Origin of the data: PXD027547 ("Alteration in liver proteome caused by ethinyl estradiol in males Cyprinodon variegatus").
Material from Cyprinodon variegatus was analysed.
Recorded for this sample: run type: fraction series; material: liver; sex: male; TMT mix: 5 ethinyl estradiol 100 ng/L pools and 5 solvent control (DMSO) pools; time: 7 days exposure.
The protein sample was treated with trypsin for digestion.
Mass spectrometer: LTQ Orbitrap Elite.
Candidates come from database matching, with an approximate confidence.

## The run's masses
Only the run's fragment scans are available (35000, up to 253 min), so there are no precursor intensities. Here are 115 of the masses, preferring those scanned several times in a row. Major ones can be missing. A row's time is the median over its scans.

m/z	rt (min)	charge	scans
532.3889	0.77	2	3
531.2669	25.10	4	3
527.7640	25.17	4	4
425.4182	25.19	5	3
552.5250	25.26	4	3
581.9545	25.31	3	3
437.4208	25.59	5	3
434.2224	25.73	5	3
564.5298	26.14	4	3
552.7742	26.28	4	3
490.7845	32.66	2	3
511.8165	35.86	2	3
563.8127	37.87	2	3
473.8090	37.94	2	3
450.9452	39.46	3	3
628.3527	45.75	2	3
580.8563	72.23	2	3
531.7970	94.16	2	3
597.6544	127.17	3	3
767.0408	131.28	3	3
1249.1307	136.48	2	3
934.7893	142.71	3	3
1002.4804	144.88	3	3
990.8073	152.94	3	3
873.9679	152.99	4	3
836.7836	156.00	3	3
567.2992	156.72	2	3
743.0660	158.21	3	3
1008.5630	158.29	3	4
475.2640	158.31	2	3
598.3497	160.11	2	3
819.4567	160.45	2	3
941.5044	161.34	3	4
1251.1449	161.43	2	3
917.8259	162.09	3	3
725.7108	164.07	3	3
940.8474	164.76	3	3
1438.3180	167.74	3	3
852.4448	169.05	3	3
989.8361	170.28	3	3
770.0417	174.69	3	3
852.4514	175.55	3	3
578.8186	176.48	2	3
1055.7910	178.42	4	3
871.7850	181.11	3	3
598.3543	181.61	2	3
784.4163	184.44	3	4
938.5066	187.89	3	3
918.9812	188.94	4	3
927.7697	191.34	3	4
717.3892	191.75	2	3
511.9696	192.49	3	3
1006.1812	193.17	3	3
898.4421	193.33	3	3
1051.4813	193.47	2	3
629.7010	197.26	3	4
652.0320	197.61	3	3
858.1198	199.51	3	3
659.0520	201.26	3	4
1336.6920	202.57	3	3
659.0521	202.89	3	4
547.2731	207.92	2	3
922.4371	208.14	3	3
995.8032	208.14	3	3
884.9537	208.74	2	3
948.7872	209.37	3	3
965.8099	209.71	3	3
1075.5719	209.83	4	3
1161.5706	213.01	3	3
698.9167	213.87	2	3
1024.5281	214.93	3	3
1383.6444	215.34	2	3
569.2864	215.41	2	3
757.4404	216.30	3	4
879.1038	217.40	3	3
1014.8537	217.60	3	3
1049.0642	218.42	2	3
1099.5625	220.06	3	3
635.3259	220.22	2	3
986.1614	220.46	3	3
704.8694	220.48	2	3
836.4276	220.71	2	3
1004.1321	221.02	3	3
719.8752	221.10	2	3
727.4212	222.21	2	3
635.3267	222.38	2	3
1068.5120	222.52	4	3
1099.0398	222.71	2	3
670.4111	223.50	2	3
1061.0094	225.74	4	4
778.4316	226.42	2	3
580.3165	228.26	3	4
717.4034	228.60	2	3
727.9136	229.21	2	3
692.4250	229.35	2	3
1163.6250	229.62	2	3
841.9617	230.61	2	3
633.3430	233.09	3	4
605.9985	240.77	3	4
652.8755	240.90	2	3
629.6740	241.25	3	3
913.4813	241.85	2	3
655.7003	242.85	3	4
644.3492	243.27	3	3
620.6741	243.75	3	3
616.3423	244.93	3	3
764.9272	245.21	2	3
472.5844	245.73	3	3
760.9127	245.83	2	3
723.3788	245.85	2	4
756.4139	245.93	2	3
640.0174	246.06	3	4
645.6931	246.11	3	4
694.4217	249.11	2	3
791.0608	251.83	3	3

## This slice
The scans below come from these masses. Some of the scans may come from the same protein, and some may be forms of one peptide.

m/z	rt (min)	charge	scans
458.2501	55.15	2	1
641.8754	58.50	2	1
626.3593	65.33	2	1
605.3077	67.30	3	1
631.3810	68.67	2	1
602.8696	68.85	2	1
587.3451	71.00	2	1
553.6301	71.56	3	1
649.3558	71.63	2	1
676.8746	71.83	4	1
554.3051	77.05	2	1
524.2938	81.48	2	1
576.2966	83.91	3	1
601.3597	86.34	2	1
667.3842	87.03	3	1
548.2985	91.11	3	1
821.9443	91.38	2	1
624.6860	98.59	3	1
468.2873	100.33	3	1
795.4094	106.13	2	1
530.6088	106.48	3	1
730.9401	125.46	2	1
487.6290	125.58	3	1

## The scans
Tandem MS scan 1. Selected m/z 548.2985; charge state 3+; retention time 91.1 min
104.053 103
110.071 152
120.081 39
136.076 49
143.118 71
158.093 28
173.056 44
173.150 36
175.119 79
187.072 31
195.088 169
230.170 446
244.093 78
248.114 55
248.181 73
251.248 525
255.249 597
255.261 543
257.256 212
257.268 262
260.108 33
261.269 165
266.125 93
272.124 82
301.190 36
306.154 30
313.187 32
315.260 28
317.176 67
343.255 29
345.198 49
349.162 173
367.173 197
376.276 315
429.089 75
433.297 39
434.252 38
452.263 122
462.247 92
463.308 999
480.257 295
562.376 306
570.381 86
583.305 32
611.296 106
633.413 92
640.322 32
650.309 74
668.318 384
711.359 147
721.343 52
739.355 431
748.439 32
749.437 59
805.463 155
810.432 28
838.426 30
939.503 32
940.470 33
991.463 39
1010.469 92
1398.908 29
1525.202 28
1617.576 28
Fragment matches: 376.276 [y1+ +K[TMT6plex]]; 463.308 [y2+ +S]; 562.376 [y3+ +V]; 633.413 [y4+ +A]; 748.439 [y5+ +D]; 805.463 [y6+ +G]; 195.088 [b2+ +HG]; 266.125 [b3+ +A]; 367.173 [b4+ +T]; 480.257 [b5+ +I]; 611.296 [b6+ +M]; 306.154 [b6++]; 668.318 [b7+ +G]; 739.355 [b8+ +A]; 838.426 [b9+ +V]; 1010.469 [b11+ +GD]; 248.114 [b3-H2O+]; 349.162 [b4-H2O+]; 462.247 [b5-H2O+]; 650.309 [b7-H2O+]; 721.343 [b8-H2O+]; 452.263 [a5+]; 583.305 [a6+]; 640.322 [a7+]; 711.359 [a8+]; 810.432 [a9+]; 173.056 [internal GD]; 187.072 [internal DA]; 244.093 [internal GDA]; 260.108 [internal MGA]; 272.124 [internal VGD]; 104.053 [immonium M]; 110.071 [immonium H]; 230.170 [intact tag]
ID: HGATIMGAVGDAVSK[TMT6plex] [secure]
Source protein: Hemoglobin subunit alpha-A (A0A3Q2D3G2) (or a close relative)

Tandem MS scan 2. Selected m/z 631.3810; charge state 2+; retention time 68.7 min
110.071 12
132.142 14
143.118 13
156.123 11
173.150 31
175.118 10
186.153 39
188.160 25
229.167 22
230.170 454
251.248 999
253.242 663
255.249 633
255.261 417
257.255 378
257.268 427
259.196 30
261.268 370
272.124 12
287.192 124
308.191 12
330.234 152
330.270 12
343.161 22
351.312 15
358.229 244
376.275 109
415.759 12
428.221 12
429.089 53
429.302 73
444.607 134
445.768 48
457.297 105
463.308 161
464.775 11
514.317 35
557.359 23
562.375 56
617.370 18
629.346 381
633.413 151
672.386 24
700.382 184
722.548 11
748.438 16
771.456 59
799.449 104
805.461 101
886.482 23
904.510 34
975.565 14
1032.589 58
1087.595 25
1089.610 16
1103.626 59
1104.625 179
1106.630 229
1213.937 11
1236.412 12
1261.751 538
Relative to scan 1, the neutral mass is about 381.13 Da lighter. The peaks in common include that scan's y1+, y2+, y3+, y4+, y5+ and y6+. Shifted by that mass: that scan's b7+ to 287.192 (b1+ here), b8+ to 358.229 (b2+ here), b9+ to 457.297 (b3+ here), b11+ to 629.346 (b5+ here).
Fragment matches: 376.275 [y1+ +K[TMT6plex]]; 463.308 [y2+ +S]; 562.375 [y3+ +V]; 633.413 [y4+ +A]; 748.438 [y5+ +D]; 805.461 [y6+ +G]; 975.565 [y8+ +AV]; 287.192 [b1+ +[TMT6plex]-G]; 358.229 [b2+ +A]; 457.297 [b3+ +V]; 514.317 [b4+ +G]; 629.346 [b5+ +D]; 700.382 [b6+ +A]; 799.449 [b7+ +V]; 886.482 [b8+ +S]; 259.196 [a1+]; 330.234 [a2+]; 429.302 [a3+]; 672.386 [a6+]; 771.456 [a7+]; 1261.751 [parent+]; 272.124 [internal VGD]; 343.161 [internal AVGD]; 230.170 [intact tag]
ID: [TMT6plex]-GAVGDAVSK[TMT6plex] [secure]
Source protein: Hemoglobin subunit alpha-A (A0A3Q2D3G2) (or a close relative)

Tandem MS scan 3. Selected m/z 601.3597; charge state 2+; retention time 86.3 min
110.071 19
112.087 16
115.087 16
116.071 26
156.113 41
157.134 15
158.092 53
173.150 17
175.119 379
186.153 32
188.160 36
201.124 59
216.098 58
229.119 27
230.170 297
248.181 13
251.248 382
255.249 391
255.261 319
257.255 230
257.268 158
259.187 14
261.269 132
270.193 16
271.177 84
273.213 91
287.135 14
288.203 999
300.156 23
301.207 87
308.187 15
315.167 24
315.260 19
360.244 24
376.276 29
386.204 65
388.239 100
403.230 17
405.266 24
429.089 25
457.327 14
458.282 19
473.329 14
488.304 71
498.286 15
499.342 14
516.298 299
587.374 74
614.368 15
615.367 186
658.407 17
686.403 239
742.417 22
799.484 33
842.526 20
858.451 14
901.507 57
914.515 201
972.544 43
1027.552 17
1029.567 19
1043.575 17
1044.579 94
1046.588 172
Fragment matches: 175.119 [y1+ +R]; 288.203 [y2+ +I]; 403.230 [y3+ +D]; 901.507 [y8+]; 301.207 [b1+ +[TMT6plex]-A]; 388.239 [b2+ +S]; 516.298 [b3+ +Q]; 615.367 [b4+ +V]; 686.403 [b5+ +A]; 799.484 [b6+ +I]; 914.515 [b7+ +D]; 158.092 [y1-NH3+]; 270.193 [y2-H2O+]; 271.177 [y2-NH3+]; 386.204 [y3-NH3+]; 498.286 [b3-H2O+]; 273.213 [a1+]; 360.244 [a2+]; 488.304 [a3+]; 587.374 [a4+]; 658.407 [a5+]; 201.124 [internal ID-CO]; 216.098 [internal SQ]; 229.119 [internal ID]; 300.156 [internal AID]; 315.167 [internal SQV]; 112.087 [immonium R-NH3]; 230.170 [intact tag]
ID: [TMT6plex]-ASQVAIDIR [secure]
Source protein: Scinderin like b (A0A3Q2DR80)

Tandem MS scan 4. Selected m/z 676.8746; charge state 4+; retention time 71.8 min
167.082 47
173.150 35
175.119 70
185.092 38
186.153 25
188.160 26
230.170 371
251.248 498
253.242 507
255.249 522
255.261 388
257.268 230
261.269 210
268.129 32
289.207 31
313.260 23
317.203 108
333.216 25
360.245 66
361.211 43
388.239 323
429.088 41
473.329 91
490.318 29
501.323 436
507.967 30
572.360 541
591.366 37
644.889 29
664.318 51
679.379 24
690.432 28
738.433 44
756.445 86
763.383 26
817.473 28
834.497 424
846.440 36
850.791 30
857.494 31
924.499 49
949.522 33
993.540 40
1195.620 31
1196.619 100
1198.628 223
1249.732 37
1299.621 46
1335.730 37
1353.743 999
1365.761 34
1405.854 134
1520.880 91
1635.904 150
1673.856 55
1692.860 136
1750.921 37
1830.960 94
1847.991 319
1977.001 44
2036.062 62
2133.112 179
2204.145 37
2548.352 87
Fragment matches: 175.119 [y1+ +R]; 834.497 [y5+]; 949.522 [y6+ +D]; 1405.854 [y8+ +K[TMT6plex]V]; 1520.880 [y9+ +D]; 1635.904 [y10+ +D]; 1750.921 [y11+ +D]; 1847.991 [y12+ +P]; 924.499 [y12++]; 2036.062 [y14+ +ST]; 2133.112 [y15+ +P]; 2204.145 [y16+ +A]; 317.203 [b1+ +[TMT6plex]-S]; 388.239 [b2+ +A]; 501.323 [b3+ +I]; 572.360 [b4+ +A]; 756.445 [b6+ +PS]; 857.494 [b7+ +T]; 1299.621 [b11+]; 817.473 [y5-NH3+]; 1830.960 [y12-NH3+]; 738.433 [b6-H2O+]; 289.207 [a1+]; 360.245 [a2+]; 473.329 [a3+]; 167.082 [internal PS-H2O]; 185.092 [internal PS]; 230.170 [intact tag]
ID: [TMT6plex]-SAIAPSTPDDDK[TMT6plex]VDTSNK[TMT6plex]R [secure]
Source protein: Scinderin like b (A0A3Q2DR80)

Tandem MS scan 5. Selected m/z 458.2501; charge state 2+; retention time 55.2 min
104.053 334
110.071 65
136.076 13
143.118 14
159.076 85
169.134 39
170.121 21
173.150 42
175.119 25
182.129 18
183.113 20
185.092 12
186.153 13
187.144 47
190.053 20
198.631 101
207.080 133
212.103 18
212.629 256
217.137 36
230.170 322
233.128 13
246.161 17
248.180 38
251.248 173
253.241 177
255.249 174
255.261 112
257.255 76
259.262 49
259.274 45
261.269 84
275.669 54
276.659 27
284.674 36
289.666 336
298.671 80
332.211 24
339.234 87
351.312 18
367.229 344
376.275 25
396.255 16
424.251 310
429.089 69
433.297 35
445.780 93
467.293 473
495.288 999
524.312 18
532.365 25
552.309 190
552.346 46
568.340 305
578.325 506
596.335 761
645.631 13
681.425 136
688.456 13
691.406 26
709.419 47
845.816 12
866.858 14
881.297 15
Fragment matches: 207.080 [y2+ +MG]; 367.229 [b1+ +[TMT6plex]-H]; 424.251 [b2+ +G]; 495.288 [b3+ +A]; 596.335 [b4+ +T]; 298.671 [b4++]; 709.419 [b5+ +I]; 578.325 [b4-H2O+]; 289.666 [b4-H2O++]; 691.406 [b5-H2O+]; 339.234 [a1+]; 396.255 [a2+]; 467.293 [a3+]; 568.340 [a4+]; 681.425 [a5+]; 104.053 [immonium M]; 110.071 [immonium H]; 230.170 [intact tag]
ID: [TMT6plex]-HGATIMG [probable]
Source protein: Hemoglobin subunit alpha-A (A0A3Q2D3G2) (or a close relative)

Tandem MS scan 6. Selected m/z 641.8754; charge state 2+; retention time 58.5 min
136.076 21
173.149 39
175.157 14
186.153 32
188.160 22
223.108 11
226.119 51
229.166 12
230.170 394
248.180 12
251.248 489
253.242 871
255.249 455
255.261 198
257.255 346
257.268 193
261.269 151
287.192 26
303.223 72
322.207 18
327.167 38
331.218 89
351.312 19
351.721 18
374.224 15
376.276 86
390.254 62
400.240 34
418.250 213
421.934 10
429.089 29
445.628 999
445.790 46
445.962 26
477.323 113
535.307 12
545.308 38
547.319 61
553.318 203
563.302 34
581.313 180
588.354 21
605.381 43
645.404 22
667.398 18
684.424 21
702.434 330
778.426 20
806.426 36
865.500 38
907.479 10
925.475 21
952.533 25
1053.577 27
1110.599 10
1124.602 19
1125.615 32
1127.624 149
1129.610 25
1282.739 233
Fragment matches: 376.276 [y1+ +K[TMT6plex]]; 477.323 [y2+ +T]; 605.381 [y3+ +Q]; 702.434 [y4+ +P]; 351.721 [y4++]; 865.500 [y5+ +Y]; 952.533 [y6+ +S]; 331.218 [b1+ +[TMT6plex]-T]; 418.250 [b2+ +S]; 581.313 [b3+ +Y]; 806.426 [b5+ +PQ]; 907.479 [b6+ +T]; 588.354 [y3-NH3+]; 684.424 [y4-H2O+]; 400.240 [b2-H2O+]; 563.302 [b3-H2O+]; 303.223 [a1+]; 390.254 [a2+]; 553.318 [a3+]; 778.426 [a5+]; 1282.739 [parent+]; 327.167 [internal PQT]; 136.076 [immonium Y]; 230.170 [intact tag]
ID: [TMT6plex]-TSYPQTK[TMT6plex] [secure]
Source protein: Hemoglobin subunit alpha-A (A0A3Q2D3G2) (or a close relative)

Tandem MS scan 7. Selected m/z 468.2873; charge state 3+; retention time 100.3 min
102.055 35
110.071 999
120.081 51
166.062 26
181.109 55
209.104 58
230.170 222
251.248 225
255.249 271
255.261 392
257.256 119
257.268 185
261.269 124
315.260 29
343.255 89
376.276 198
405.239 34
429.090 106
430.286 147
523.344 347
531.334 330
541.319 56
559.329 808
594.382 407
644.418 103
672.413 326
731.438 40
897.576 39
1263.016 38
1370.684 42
Fragment matches: 376.276 [y1+ +K[TMT6plex]]; 523.344 [y2+ +F]; 594.382 [y3+ +A]; 731.438 [y4+ +H]; 343.255 [b1+ +[TMT6plex]-L]; 430.286 [b2+ +S]; 559.329 [b3+ +E]; 672.413 [b4+ +L]; 405.239 [b5++ +H]; 541.319 [b3-H2O+]; 315.260 [a1+]; 531.334 [a3+]; 644.418 [a4+]; 181.109 [internal HA-CO]; 209.104 [internal HA]; 102.055 [immonium E]; 110.071 [immonium H]; 120.081 [immonium F]; 230.170 [intact tag]
ID: [TMT6plex]-LSELHAFK[TMT6plex] [secure]
Source protein: Hemoglobin subunit alpha-A (A0A3Q2D3G2) (or a close relative)

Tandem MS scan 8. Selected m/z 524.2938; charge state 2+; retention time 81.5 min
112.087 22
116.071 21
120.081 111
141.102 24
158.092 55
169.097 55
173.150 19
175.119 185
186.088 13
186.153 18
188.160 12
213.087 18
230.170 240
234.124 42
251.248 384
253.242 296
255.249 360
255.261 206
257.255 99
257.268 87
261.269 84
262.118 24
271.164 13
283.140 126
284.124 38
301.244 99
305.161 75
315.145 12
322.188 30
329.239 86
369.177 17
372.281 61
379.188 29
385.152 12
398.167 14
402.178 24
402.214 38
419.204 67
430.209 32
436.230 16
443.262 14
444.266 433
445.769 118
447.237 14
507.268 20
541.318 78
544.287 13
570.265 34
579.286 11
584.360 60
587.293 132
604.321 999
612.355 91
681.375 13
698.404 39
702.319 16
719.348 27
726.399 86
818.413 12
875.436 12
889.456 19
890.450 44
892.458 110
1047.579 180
Fragment matches: 175.119 [y1+ +R]; 322.188 [y2+ +F]; 436.230 [y3+ +N]; 507.268 [y4+ +A]; 604.321 [y5+ +P]; 719.348 [y6+ +D]; 329.239 [b1+ +[TMT6plex]-V]; 444.266 [b2+ +D]; 541.318 [b3+ +P]; 612.355 [b4+ +A]; 726.399 [b5+ +N]; 158.092 [y1-NH3+]; 305.161 [y2-NH3+]; 419.204 [y3-NH3+]; 587.293 [y5-NH3+]; 702.319 [y6-NH3+]; 301.244 [a1+]; 584.360 [a4+]; 698.404 [a5+]; 1047.579 [parent+]; 141.102 [internal PA-CO]; 169.097 [internal PA]; 186.088 [internal AN]; 213.087 [internal DP]; 234.124 [internal NF-CO]; 262.118 [internal NF]; 283.140 [internal PAN]; 284.124 [internal DPA]; 398.167 [internal DPAN]; 430.209 [internal PANF]; 112.087 [immonium R-NH3]; 120.081 [immonium F]; 230.170 [intact tag]
ID: [TMT6plex]-VDPANFR [secure]
Source protein: Hemoglobin subunit alpha-A (A0A3Q2D3G2) (or a close relative)

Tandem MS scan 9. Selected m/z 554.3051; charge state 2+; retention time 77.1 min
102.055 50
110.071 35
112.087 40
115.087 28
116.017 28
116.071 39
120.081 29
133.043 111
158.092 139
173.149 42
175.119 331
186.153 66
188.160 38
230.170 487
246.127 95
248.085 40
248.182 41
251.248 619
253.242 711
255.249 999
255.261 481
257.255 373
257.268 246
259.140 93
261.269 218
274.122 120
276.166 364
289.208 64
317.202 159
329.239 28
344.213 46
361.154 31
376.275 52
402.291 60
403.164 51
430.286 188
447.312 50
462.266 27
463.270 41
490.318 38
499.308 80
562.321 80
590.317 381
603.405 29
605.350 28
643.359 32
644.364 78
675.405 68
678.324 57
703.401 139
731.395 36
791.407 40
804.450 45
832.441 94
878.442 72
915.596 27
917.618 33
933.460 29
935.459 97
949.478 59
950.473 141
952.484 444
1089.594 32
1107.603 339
Fragment matches: 175.119 [y1+ +R]; 276.166 [y2+ +T]; 678.324 [y5+ +C[Carbamidomethyl]LE]; 791.407 [y6+ +L]; 317.202 [b1+ +[TMT6plex]-S]; 430.286 [b2+ +L]; 590.317 [b3+ +C[Carbamidomethyl]]; 703.401 [b4+ +L]; 832.441 [b5+ +E]; 158.092 [y1-NH3+]; 259.140 [y2-NH3+]; 289.208 [a1+]; 402.291 [a2+]; 562.321 [a3+]; 675.405 [a4+]; 804.450 [a5+]; 1107.603 [parent+]; 403.164 [internal C[Carbamidomethyl]LE]; 102.055 [immonium E]; 112.087 [immonium R-NH3]; 133.043 [immonium C(cam)]; 230.170 [intact tag]
ID: [TMT6plex]-SLC[Carbamidomethyl]LETR [probable]
Source protein: Dehydrogenase/reductase (SDR family) member 7 (A0A3Q2CKW9)

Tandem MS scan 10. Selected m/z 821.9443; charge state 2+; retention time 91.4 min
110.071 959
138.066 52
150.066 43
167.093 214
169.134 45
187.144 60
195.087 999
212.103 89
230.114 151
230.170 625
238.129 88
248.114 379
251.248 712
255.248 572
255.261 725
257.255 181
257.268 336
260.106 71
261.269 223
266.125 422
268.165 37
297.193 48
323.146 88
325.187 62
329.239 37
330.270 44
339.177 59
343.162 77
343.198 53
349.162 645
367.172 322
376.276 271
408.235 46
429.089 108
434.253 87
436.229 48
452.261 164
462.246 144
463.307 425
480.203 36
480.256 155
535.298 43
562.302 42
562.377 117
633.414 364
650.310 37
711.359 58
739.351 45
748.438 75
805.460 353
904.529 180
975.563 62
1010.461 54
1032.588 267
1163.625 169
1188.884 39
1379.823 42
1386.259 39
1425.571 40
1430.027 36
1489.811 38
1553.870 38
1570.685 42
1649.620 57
Same neutral mass as scan 1, at another charge and at about the same time. Shared peaks include scan 1's b8+, b11+, y1+, y2+, y3+, y4+, y5+ and y6+.
Fragment matches: 376.276 [y1+ +K[TMT6plex]]; 463.307 [y2+ +S]; 562.377 [y3+ +V]; 633.414 [y4+ +A]; 748.438 [y5+ +D]; 805.460 [y6+ +G]; 904.529 [y7+ +V]; 975.563 [y8+ +A]; 1032.588 [y9+ +G]; 1163.625 [y10+ +M]; 195.087 [b2+ +HG]; 266.125 [b3+ +A]; 367.172 [b4+ +T]; 480.256 [b5+ +I]; 739.351 [b8+ +MGA]; 1010.461 [b11+ +VGD]; 248.114 [b3-H2O+]; 349.162 [b4-H2O+]; 462.246 [b5-H2O+]; 650.310 [b7-H2O+]; 167.093 [a2+]; 238.129 [a3+]; 339.177 [a4+]; 452.261 [a5+]; 711.359 [a8+]; 212.103 [internal GAT-H2O]; 230.114 [internal GAT]; 260.106 [internal MGA]; 343.162 [internal AVGD]; 343.198 [internal GATI]; 110.071 [immonium H]; 230.170 [intact tag]
ID: HGATIMGAVGDAVSK[TMT6plex] [secure]
Source protein: Hemoglobin subunit alpha-A (A0A3Q2D3G2) (or a close relative)

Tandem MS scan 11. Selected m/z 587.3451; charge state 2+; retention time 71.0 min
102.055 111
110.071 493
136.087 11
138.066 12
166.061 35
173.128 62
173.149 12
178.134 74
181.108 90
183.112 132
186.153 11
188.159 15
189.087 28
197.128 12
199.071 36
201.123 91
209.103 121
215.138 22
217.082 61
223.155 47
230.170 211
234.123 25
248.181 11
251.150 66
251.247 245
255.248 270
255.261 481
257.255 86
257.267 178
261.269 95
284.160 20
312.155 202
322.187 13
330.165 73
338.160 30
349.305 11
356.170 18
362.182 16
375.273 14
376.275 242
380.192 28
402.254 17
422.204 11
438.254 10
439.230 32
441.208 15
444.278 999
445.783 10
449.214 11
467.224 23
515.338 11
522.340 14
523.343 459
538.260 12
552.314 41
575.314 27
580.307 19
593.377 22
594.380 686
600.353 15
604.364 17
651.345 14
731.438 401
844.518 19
Against scan 7, this peptide measures about 229.16 Da lighter. Recurring here: that scan's y1+, y2+, y3+ and y4+. Shifted by that mass: that scan's b2+ to 201.123, b3+ to 330.165.
Fragment matches: 376.275 [y1+ +K[TMT6plex]]; 523.343 [y2+ +F]; 594.380 [y3+ +A]; 731.438 [y4+ +H]; 844.518 [y5+ +L]; 201.123 [b2+ +LS]; 330.165 [b3+ +E]; 580.307 [b5+ +LH]; 651.345 [b6+ +A]; 183.112 [b2-H2O+]; 312.155 [b3-H2O+]; 173.128 [a2+]; 552.314 [a5+]; 181.108 [internal HA-CO]; 189.087 [internal SE-CO]; 199.071 [internal SE-H2O]; 209.103 [internal HA]; 217.082 [internal SE]; 223.155 [internal LH-CO]; 251.150 [internal LH]; 322.187 [internal LHA]; 356.170 [internal HAF]; 362.182 [internal ELH-H2O]; 380.192 [internal ELH]; 467.224 [internal SELH]; 102.055 [immonium E]; 110.071 [immonium H]; 230.170 [intact tag]
ID: LSELHAFK[TMT6plex] [secure]
Source protein: Hemoglobin subunit alpha-A (A0A3Q2D3G2) (or a close relative)

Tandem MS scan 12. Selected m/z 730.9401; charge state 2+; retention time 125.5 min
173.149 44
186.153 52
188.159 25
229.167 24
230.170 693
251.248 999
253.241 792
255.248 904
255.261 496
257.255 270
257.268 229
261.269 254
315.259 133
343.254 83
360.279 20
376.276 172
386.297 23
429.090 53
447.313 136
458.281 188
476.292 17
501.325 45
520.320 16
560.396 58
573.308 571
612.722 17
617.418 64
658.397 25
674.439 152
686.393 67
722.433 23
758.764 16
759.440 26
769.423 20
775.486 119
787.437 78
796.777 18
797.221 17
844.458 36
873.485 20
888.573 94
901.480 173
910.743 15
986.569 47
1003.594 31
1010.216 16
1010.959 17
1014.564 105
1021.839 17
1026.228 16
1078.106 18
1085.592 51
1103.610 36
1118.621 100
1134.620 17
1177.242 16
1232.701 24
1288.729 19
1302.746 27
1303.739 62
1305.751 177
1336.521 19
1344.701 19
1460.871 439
Fragment matches: 376.276 [y1+ +K[TMT6plex]]; 447.313 [y2+ +A]; 560.396 [y3+ +L]; 617.418 [y4+ +G]; 674.439 [y5+ +G]; 775.486 [y6+ +T]; 888.573 [y7+ +L]; 1003.594 [y8+ +D]; 1118.621 [y9+ +D]; 343.254 [b1+ +[TMT6plex]-I]; 458.281 [b2+ +D]; 573.308 [b3+ +D]; 686.393 [b4+ +L]; 787.437 [b5+ +T]; 844.458 [b6+ +G]; 901.480 [b7+ +G]; 1014.564 [b8+ +L]; 1085.592 [b9+ +A]; 986.569 [y8-NH3+]; 769.423 [b5-H2O+]; 315.259 [a1+]; 658.397 [a4+]; 759.440 [a5+]; 873.485 [a7+]; 722.433 [parent-NH3++]; 1460.871 [parent+]; 230.170 [intact tag]
ID: [TMT6plex]-IDDLTGGLAK[TMT6plex] [secure]
Source protein: Hemoglobin subunit alpha-A (A0A3Q2D3G2) (or a close relative)

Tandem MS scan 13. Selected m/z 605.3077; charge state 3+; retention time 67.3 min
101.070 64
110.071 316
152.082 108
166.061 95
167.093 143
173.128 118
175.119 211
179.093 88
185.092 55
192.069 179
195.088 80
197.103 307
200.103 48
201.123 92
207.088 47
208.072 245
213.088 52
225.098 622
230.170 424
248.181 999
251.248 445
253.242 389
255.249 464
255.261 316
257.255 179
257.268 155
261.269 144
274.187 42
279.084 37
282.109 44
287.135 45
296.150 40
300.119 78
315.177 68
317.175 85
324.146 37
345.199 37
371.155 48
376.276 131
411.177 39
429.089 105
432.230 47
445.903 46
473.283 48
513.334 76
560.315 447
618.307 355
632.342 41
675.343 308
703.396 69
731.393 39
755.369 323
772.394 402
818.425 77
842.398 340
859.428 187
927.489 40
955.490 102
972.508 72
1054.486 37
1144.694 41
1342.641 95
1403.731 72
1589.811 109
Fragment matches: 175.119 [y1+ +R]; 274.187 [y2+ +V]; 473.283 [y4+ +AQ]; 560.315 [y5+ +S]; 675.343 [y6+ +D]; 772.394 [y7+ +P]; 859.428 [y8+ +S]; 972.508 [y9+ +L]; 842.398 [b5+]; 955.490 [b6+ +L]; 755.369 [y7-NH3+]; 1342.641 [y12-H2O+]; 927.489 [a6+]; 282.109 [internal SPD-H2O]; 287.135 [internal SAQ]; 300.119 [internal SPD]; 371.155 [internal PDSA]; 411.177 [internal HWS]; 101.070 [immonium Q]; 110.071 [immonium H]; 230.170 [intact tag]
ID: [TMT6plex]-SHWSDLSPDSAQVR [secure]
Source protein: Hemoglobin subunit alpha-A (A0A3Q2D3G2) (or a close relative)

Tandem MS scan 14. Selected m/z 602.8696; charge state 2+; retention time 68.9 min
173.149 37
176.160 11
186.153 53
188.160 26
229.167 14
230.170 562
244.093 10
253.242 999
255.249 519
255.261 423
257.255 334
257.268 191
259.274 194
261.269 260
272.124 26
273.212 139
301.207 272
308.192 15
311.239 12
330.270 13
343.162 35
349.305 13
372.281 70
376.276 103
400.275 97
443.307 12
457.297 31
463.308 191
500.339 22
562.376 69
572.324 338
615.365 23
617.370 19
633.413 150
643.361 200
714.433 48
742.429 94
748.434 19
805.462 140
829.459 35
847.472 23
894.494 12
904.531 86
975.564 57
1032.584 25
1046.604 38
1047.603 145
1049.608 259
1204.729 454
Relative to scan 2, the neutral mass is about 57.02 Da lighter. Recurring here: scan 2's y1+, y2+, y3+, y4+, y5+ and y6+. Moved by the same mass: scan 2's b2+ to 301.207 (b1+ here), b3+ to 400.275 (b2+ here), b4+ to 457.297 (b3+ here), b5+ to 572.324 (b4+ here), b6+ to 643.361 (b5+ here).
Fragment matches: 376.276 [y1+ +K[TMT6plex]]; 463.308 [y2+ +S]; 562.376 [y3+ +V]; 633.413 [y4+ +A]; 748.434 [y5+ +D]; 805.462 [y6+ +G]; 904.531 [y7+ +V]; 301.207 [b1+ +[TMT6plex]-A]; 400.275 [b2+ +V]; 457.297 [b3+ +G]; 572.324 [b4+ +D]; 643.361 [b5+ +A]; 742.429 [b6+ +V]; 829.459 [b7+ +S]; 273.212 [a1+]; 372.281 [a2+]; 615.365 [a5+]; 714.433 [a6+]; 1204.729 [parent+]; 244.093 [internal GDA]; 272.124 [internal VGD]; 343.162 [internal VGDA]; 230.170 [intact tag]
ID: [TMT6plex]-AVGDAVSK[TMT6plex] [secure]
Source protein: Hemoglobin subunit alpha-A (A0A3Q2D3G2) (or a close relative)

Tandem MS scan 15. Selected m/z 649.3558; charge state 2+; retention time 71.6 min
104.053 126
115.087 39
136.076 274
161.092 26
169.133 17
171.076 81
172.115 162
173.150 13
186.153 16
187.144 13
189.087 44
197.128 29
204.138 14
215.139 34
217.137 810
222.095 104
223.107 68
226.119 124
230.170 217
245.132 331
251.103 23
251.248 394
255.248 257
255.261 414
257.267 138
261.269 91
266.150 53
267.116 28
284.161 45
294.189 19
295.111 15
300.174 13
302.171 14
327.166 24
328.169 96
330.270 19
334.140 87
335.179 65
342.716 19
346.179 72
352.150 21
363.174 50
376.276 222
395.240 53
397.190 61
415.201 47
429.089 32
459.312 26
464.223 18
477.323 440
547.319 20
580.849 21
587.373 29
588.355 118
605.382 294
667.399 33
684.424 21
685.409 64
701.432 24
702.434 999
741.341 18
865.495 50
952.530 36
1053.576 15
Against scan 6, the neutral mass is about 14.96 Da heavier. The peaks in common include scan 6's y1+, y2+, y3+, y4+, y5+ and y6+. Shifted by that mass: scan 6's b1+ to 346.179 (b3+ here).
Fragment matches: 376.276 [y1+ +K[TMT6plex]]; 477.323 [y2+ +T]; 605.382 [y3+ +Q]; 702.434 [y4+ +P]; 865.495 [y5+ +Y]; 952.530 [y6+ +S]; 1053.576 [y7+ +T]; 245.132 [b2+ +ML]; 346.179 [b3+ +T]; 459.312 [y2-H2O+]; 587.373 [y3-H2O+]; 588.355 [y3-NH3+]; 684.424 [y4-H2O+]; 685.409 [y4-NH3+]; 342.716 [y4-H2O++]; 328.169 [b3-H2O+]; 415.201 [b4-H2O+]; 217.137 [a2+]; 161.092 [internal TS-CO]; 171.076 [internal TS-H2O]; 187.144 [internal LT-CO]; 189.087 [internal TS]; 197.128 [internal LT-H2O]; 215.139 [internal LT]; 223.107 [internal SY-CO]; 226.119 [internal PQ]; 251.103 [internal SY]; 284.161 [internal LTS-H2O]; 302.171 [internal LTS]; 327.166 [internal PQT]; 334.140 [internal TSY-H2O]; 352.150 [internal TSY]; 104.053 [immonium M]; 136.076 [immonium Y]; 230.170 [intact tag]
ID: MLTSYPQTK[TMT6plex] [secure]
Source protein: Hemoglobin subunit alpha-A (A0A3Q2D3G2) (or a close relative)

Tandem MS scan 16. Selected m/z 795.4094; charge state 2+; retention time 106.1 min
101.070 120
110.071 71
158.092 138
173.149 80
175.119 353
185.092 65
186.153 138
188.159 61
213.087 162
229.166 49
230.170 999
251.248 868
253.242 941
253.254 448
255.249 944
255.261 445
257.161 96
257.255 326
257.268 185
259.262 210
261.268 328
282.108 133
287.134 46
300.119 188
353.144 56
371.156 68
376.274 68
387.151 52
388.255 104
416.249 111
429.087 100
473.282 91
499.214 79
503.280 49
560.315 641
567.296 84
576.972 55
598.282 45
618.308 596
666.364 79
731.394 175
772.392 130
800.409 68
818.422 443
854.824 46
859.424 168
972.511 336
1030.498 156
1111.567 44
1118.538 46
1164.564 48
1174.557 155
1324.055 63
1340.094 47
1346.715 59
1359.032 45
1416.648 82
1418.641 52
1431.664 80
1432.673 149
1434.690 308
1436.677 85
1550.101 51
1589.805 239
Relative to scan 13, this peptide measures about 224.10 Da lighter. Shared peaks include that scan's y1+, y4+, y5+, y7+, y8+ and y9+. Shifted by that mass: scan 13's b5+ to 618.308 (b3+ here), b6+ to 731.394 (b4+ here).
Fragment matches: 175.119 [y1+ +R]; 473.282 [y4+ +AQV]; 560.315 [y5+ +S]; 772.392 [y7+ +PD]; 859.424 [y8+ +S]; 972.511 [y9+ +L]; 1174.557 [y11+ +SD]; 416.249 [b1+ +[TMT6plex]-W]; 503.280 [b2+ +S]; 618.308 [b3+ +D]; 731.394 [b4+ +L]; 818.422 [b5+ +S]; 1030.498 [b7+ +PD]; 158.092 [y1-NH3+]; 257.161 [y2-NH3+]; 800.409 [b5-H2O+]; 388.255 [a1+]; 1589.805 [parent+]; 282.108 [internal SPD-H2O]; 287.134 [internal SAQ]; 300.119 [internal SPD]; 371.156 [internal PDSA]; 387.151 [internal SPDS]; 499.214 [internal PDSAQ]; 598.282 [internal PDSAQV]; 101.070 [immonium Q]; 230.170 [intact tag]
ID: [TMT6plex]-WSDLSPDSAQVR [secure]
Source protein: Hemoglobin subunit alpha-A (A0A3Q2D3G2) (or a close relative)

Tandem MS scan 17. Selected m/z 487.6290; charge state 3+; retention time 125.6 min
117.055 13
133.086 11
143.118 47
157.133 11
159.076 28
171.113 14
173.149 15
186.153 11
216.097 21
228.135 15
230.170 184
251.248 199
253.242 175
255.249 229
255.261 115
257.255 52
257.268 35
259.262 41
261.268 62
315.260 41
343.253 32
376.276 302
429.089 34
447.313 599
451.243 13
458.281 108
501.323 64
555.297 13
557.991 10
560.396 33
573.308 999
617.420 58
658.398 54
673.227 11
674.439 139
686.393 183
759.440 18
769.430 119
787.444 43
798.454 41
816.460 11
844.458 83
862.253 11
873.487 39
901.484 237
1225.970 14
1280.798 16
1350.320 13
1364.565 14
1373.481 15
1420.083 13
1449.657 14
Same neutral mass as scan 12, in a different charge state and at about the same time. The peaks in common include that scan's b5+, b6+, b7+, y1+, y2+, y3+, y4+ and y5+.
Fragment matches: 376.276 [y1+ +K[TMT6plex]]; 447.313 [y2+ +A]; 560.396 [y3+ +L]; 617.420 [y4+ +G]; 674.439 [y5+ +G]; 343.253 [b1+ +[TMT6plex]-I]; 458.281 [b2+ +D]; 573.308 [b3+ +D]; 686.393 [b4+ +L]; 787.444 [b5+ +T]; 844.458 [b6+ +G]; 901.484 [b7+ +G]; 555.297 [b3-H2O+]; 769.430 [b5-H2O+]; 315.260 [a1+]; 658.398 [a4+]; 759.440 [a5+]; 816.460 [a6+]; 873.487 [a7+]; 143.118 [internal GL-CO]; 159.076 [internal TG]; 171.113 [internal GL]; 216.097 [internal TGG]; 228.135 [internal GGL]; 230.170 [intact tag]
ID: [TMT6plex]-IDDLTGGLAK[TMT6plex] [secure]
Source protein: Hemoglobin subunit alpha-A (A0A3Q2D3G2) (or a close relative)

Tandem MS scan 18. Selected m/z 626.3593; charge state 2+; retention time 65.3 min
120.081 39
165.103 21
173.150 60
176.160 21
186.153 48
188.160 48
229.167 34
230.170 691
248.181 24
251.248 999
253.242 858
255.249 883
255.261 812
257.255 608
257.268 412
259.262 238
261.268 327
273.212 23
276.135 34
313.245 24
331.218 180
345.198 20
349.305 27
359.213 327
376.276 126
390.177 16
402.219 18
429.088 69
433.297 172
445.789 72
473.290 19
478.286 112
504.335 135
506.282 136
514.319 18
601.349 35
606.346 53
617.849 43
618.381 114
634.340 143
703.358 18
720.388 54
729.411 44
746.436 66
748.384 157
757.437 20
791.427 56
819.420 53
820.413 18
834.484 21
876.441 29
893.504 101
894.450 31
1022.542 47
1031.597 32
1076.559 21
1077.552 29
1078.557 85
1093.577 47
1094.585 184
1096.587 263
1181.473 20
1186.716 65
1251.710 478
Fragment matches: 376.276 [y1+ +K[TMT6plex]]; 433.297 [y2+ +G]; 504.335 [y3+ +A]; 618.381 [y4+ +N]; 746.436 [y5+ +Q]; 893.504 [y6+ +F]; 359.213 [b1+ +[TMT6plex]-E]; 506.282 [b2+ +F]; 634.340 [b3+ +Q]; 748.384 [b4+ +N]; 819.420 [b5+ +A]; 876.441 [b6+ +G]; 601.349 [y4-NH3+]; 729.411 [y5-NH3+]; 331.218 [a1+]; 478.286 [a2+]; 606.346 [a3+]; 720.388 [a4+]; 791.427 [a5+]; 617.849 [parent-NH3++]; 1251.710 [parent+]; 390.177 [internal FQN]; 120.081 [immonium F]; 230.170 [intact tag]
ID: [TMT6plex]-EFQNAGK[TMT6plex] [secure]
Source protein: Scinderin like b (A0A3Q2DR80)

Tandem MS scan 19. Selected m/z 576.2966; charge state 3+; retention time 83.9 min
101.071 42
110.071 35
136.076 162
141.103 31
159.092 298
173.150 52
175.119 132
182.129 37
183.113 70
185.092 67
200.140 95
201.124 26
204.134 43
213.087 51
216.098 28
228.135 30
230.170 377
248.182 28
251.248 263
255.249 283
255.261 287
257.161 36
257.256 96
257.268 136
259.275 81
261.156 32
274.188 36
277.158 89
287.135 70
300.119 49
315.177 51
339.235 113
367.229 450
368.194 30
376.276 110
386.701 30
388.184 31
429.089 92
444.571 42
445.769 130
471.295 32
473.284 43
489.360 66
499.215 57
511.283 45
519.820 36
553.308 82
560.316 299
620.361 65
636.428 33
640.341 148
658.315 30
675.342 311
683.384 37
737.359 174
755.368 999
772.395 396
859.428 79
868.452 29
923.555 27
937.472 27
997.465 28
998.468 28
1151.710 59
Against scan 13, the neutral mass is about 87.03 Da lighter. Recurring here: scan 13's y1+, y2+, y4+, y5+, y6+, y7+ and y8+. Moved by the same mass: that scan's b5+ to 755.368 (b4+ here), b6+ to 868.452 (b5+ here).
Fragment matches: 175.119 [y1+ +R]; 274.188 [y2+ +V]; 473.284 [y4+ +AQ]; 560.316 [y5+ +S]; 675.342 [y6+ +D]; 772.395 [y7+ +P]; 386.701 [y7++]; 859.428 [y8+ +S]; 367.229 [b1+ +[TMT6plex]-H]; 553.308 [b2+ +W]; 277.158 [b2++]; 640.341 [b3+ +S]; 755.368 [b4+ +D]; 868.452 [b5+ +L]; 257.161 [y2-NH3+]; 658.315 [y6-NH3+]; 737.359 [b4-H2O+]; 937.472 [b6-H2O+]; 339.235 [a1+]; 183.113 [internal LS-H2O]; 185.092 [internal SP]; 200.140 [internal QV-CO]; 201.124 [internal LS]; 213.087 [internal PD]; 228.135 [internal QV]; 287.135 [internal SAQ]; 300.119 [internal SPD]; 499.215 [internal PDSAQ]; 101.071 [immonium Q]; 110.071 [immonium H]; 159.092 [immonium W]; 230.170 [intact tag]
ID: [TMT6plex]-HWSDLSPDSAQVR [secure]
Source protein: Hemoglobin subunit alpha-A (A0A3Q2D3G2) (or a close relative)

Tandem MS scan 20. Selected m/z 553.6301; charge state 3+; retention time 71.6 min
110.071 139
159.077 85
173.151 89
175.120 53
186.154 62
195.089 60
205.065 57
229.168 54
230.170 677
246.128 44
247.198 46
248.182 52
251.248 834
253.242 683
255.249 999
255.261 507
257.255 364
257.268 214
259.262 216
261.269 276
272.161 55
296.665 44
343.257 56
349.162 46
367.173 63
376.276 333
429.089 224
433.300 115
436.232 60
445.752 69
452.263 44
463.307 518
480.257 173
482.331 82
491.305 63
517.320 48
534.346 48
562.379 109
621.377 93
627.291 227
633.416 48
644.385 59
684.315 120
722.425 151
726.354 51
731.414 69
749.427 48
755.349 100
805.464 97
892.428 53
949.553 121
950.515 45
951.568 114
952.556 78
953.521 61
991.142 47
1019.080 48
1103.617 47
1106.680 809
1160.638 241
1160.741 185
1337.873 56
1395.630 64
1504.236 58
Compared with scan 10, the neutral mass is about 15.99 Da heavier. Shared peaks include scan 10's b2+, b4+, b5+, y1+, y2+, y3+, y4+ and y6+. Shifted by that mass: scan 10's b8+ to 755.349.
Fragment matches: 376.276 [y1+ +K[TMT6plex]]; 463.307 [y2+ +S]; 562.379 [y3+ +V]; 633.416 [y4+ +A]; 805.464 [y6+ +GD]; 195.089 [b2+ +HG]; 367.173 [b4+ +AT]; 480.257 [b5+ +I]; 627.291 [b6+ +M[Oxidation]]; 684.315 [b7+ +G]; 755.349 [b8+ +A]; 731.414 [y5-NH3+]; 349.162 [b4-H2O+]; 452.263 [a5+]; 110.071 [immonium H]; 230.170 [intact tag]
ID: HGATIM[Oxidation]GAVGDAVSK[TMT6plex] [secure]
Source protein: Hemoglobin subunit alpha-A (A0A3Q2D3G2) (or a close relative)

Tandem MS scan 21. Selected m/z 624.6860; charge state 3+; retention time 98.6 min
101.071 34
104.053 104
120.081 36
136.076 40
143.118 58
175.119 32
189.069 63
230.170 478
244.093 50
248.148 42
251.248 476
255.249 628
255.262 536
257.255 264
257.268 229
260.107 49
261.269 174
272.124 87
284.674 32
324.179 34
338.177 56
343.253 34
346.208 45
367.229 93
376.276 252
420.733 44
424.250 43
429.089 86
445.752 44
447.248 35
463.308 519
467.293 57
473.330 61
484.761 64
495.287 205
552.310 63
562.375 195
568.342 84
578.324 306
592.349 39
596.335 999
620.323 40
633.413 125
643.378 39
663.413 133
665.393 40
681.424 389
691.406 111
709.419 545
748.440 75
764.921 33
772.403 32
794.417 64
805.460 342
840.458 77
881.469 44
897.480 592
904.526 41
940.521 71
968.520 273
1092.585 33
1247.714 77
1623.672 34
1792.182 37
Against scan 10, the neutral mass is about 229.16 Da heavier. Shared peaks include that scan's y1+, y2+, y3+, y4+, y5+, y6+ and y7+. Moved by the same mass: that scan's b2+ to 424.250, b3+ to 495.287, b4+ to 596.335, b5+ to 709.419, b8+ to 968.520.
Fragment matches: 376.276 [y1+ +K[TMT6plex]]; 463.308 [y2+ +S]; 562.375 [y3+ +V]; 633.413 [y4+ +A]; 748.440 [y5+ +D]; 805.460 [y6+ +G]; 904.526 [y7+ +V]; 367.229 [b1+ +[TMT6plex]-H]; 424.250 [b2+ +G]; 495.287 [b3+ +A]; 248.148 [b3++]; 596.335 [b4+ +T]; 709.419 [b5+ +I]; 840.458 [b6+ +M]; 420.733 [b6++]; 897.480 [b7+ +G]; 968.520 [b8+ +A]; 484.761 [b8++]; 620.323 [b11++ +VGD]; 578.324 [b4-H2O+]; 691.406 [b5-H2O+]; 346.208 [b5-H2O++]; 467.293 [a3+]; 568.342 [a4+]; 681.424 [a5+]; 940.521 [a8+]; 189.069 [internal MG]; 244.093 [internal GDA]; 260.107 [internal MGA]; 272.124 [internal VGD]; 104.053 [immonium M]; 230.170 [intact tag]
ID: [TMT6plex]-HGATIMGAVGDAVSK[TMT6plex] [secure]
Source protein: Hemoglobin subunit alpha-A (A0A3Q2D3G2) (or a close relative)

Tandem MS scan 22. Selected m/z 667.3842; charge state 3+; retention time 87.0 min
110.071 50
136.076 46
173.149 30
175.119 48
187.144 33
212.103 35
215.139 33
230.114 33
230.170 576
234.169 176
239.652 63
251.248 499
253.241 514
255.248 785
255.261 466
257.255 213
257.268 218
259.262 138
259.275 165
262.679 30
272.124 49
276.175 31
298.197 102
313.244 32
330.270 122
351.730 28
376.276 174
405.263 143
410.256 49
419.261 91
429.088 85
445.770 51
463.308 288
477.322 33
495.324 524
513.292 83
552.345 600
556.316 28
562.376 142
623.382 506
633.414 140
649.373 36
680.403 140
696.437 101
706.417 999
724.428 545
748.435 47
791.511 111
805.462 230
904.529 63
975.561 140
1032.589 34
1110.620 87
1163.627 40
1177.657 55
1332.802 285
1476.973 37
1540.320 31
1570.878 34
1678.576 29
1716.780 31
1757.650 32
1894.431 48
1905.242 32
Compared with scan 21, this peptide measures about 128.09 Da heavier. Recurring here: scan 21's y1+, y2+, y3+, y4+, y5+, y6+ and y7+. Shifted by that mass: that scan's b1+ to 495.324 (b2+ here), b2+ to 552.345 (b3+ here), b3+ to 623.382 (b4+ here), b4+ to 724.428 (b5+ here).
Fragment matches: 376.276 [y1+ +K[TMT6plex]]; 463.308 [y2+ +S]; 562.376 [y3+ +V]; 633.414 [y4+ +A]; 748.435 [y5+ +D]; 805.462 [y6+ +G]; 904.529 [y7+ +V]; 975.561 [y8+ +A]; 1032.589 [y9+ +G]; 1163.627 [y10+ +M]; 495.324 [b2+ +K[TMT6plex]H]; 552.345 [b3+ +G]; 623.382 [b4+ +A]; 724.428 [b5+ +T]; 419.261 [b6++ +I]; 513.292 [b8++ +MG]; 239.652 [b2-NH3++]; 706.417 [b5-H2O+]; 410.256 [b6-H2O++]; 330.270 [a1+]; 696.437 [a5+]; 187.144 [internal TI-CO]; 212.103 [internal GAT-H2O]; 215.139 [internal TI]; 230.114 [internal GAT]; 272.124 [internal VGD]; 110.071 [immonium H]; 230.170 [intact tag]
ID: K[TMT6plex]HGATIMGAVGDAVSK[TMT6plex] [secure]
Source protein: Hemoglobin subunit alpha-A (A0A3Q2D3G2) (or a close relative)

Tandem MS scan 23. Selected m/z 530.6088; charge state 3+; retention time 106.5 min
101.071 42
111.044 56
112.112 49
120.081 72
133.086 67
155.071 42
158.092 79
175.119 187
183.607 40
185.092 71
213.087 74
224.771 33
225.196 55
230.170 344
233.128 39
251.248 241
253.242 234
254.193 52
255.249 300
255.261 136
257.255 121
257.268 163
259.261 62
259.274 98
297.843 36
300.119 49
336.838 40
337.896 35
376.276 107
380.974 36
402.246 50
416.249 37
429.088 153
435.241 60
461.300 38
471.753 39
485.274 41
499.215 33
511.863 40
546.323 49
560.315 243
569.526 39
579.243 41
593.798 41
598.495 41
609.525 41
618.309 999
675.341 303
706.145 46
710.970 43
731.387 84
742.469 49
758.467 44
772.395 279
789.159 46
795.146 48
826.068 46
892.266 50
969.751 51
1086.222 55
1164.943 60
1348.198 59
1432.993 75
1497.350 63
The same neutral mass as scan 16, at another charge and at about the same time. Recurring here: that scan's b1+, b3+, b4+, y1+, y5+ and y7+.
Fragment matches: 175.119 [y1+ +R]; 402.246 [y3+ +QV]; 560.315 [y5+ +SA]; 675.341 [y6+ +D]; 772.395 [y7+ +P]; 416.249 [b1+ +[TMT6plex]-W]; 618.309 [b3+ +SD]; 731.387 [b4+ +L]; 158.092 [y1-NH3+]; 485.274 [b2-H2O+]; 300.119 [internal SPD]; 499.215 [internal PDSAQ]; 101.071 [immonium Q]; 230.170 [intact tag]
ID: [TMT6plex]-WSDLSPDSAQVR [secure]
Source protein: Hemoglobin subunit alpha-A (A0A3Q2D3G2) (or a close relative)

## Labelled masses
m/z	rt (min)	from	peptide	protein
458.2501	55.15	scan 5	[TMT6plex]-HGATIMG	Hemoglobin subunit alpha-A (A0A3Q2D3G2) (or a close relative)
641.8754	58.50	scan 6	[TMT6plex]-TSYPQTK[TMT6plex]	Hemoglobin subunit alpha-A (A0A3Q2D3G2) (or a close relative)
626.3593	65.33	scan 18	[TMT6plex]-EFQNAGK[TMT6plex]	Scinderin like b (A0A3Q2DR80)
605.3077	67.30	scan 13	[TMT6plex]-SHWSDLSPDSAQVR	Hemoglobin subunit alpha-A (A0A3Q2D3G2) (or a close relative)
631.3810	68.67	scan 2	[TMT6plex]-GAVGDAVSK[TMT6plex]	Hemoglobin subunit alpha-A (A0A3Q2D3G2) (or a close relative)
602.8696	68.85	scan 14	[TMT6plex]-AVGDAVSK[TMT6plex]	Hemoglobin subunit alpha-A (A0A3Q2D3G2) (or a close relative)
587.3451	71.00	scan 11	LSELHAFK[TMT6plex]	Hemoglobin subunit alpha-A (A0A3Q2D3G2) (or a close relative)
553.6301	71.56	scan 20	HGATIM[Oxidation]GAVGDAVSK[TMT6plex]	Hemoglobin subunit alpha-A (A0A3Q2D3G2) (or a close relative)
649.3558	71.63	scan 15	MLTSYPQTK[TMT6plex]	Hemoglobin subunit alpha-A (A0A3Q2D3G2) (or a close relative)
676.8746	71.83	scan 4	[TMT6plex]-SAIAPSTPDDDK[TMT6plex]VDTSNK[TMT6plex]R	Scinderin like b (A0A3Q2DR80)
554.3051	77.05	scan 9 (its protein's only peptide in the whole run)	[TMT6plex]-SLC[Carbamidomethyl]LETR	Dehydrogenase/reductase (SDR family) member 7 (A0A3Q2CKW9) (rests on one peptide)
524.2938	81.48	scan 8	[TMT6plex]-VDPANFR	Hemoglobin subunit alpha-A (A0A3Q2D3G2) (or a close relative)
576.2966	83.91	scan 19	[TMT6plex]-HWSDLSPDSAQVR	Hemoglobin subunit alpha-A (A0A3Q2D3G2) (or a close relative)
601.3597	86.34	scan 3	[TMT6plex]-ASQVAIDIR	Scinderin like b (A0A3Q2DR80)
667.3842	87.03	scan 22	K[TMT6plex]HGATIMGAVGDAVSK[TMT6plex]	Hemoglobin subunit alpha-A (A0A3Q2D3G2) (or a close relative)
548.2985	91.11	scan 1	HGATIMGAVGDAVSK[TMT6plex]	Hemoglobin subunit alpha-A (A0A3Q2D3G2) (or a close relative)
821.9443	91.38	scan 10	HGATIMGAVGDAVSK[TMT6plex]	Hemoglobin subunit alpha-A (A0A3Q2D3G2) (or a close relative)
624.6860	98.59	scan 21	[TMT6plex]-HGATIMGAVGDAVSK[TMT6plex]	Hemoglobin subunit alpha-A (A0A3Q2D3G2) (or a close relative)
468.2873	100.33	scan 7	[TMT6plex]-LSELHAFK[TMT6plex]	Hemoglobin subunit alpha-A (A0A3Q2D3G2) (or a close relative)
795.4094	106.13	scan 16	[TMT6plex]-WSDLSPDSAQVR	Hemoglobin subunit alpha-A (A0A3Q2D3G2) (or a close relative)
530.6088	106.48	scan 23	[TMT6plex]-WSDLSPDSAQVR	Hemoglobin subunit alpha-A (A0A3Q2D3G2) (or a close relative)
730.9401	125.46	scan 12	[TMT6plex]-IDDLTGGLAK[TMT6plex]	Hemoglobin subunit alpha-A (A0A3Q2D3G2) (or a close relative)
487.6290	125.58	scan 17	[TMT6plex]-IDDLTGGLAK[TMT6plex]	Hemoglobin subunit alpha-A (A0A3Q2D3G2) (or a close relative)

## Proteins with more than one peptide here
- Scans 1, 2, 5, 6, 7, 8, 10, 11, 12, 13, 14, 15, 16, 17, 19, 20, 21, 22 and 23: 13 peptides of Hemoglobin subunit alpha-A (A0A3Q2D3G2). These scans cover residues 33-41, 45-92 and 95-101 of its 143 residues.
- Scans 3, 4 and 18: 3 peptides of Scinderin like b (A0A3Q2DR80). These scans cover residues 6-12, 184-192 and 222-240 of its 670 residues.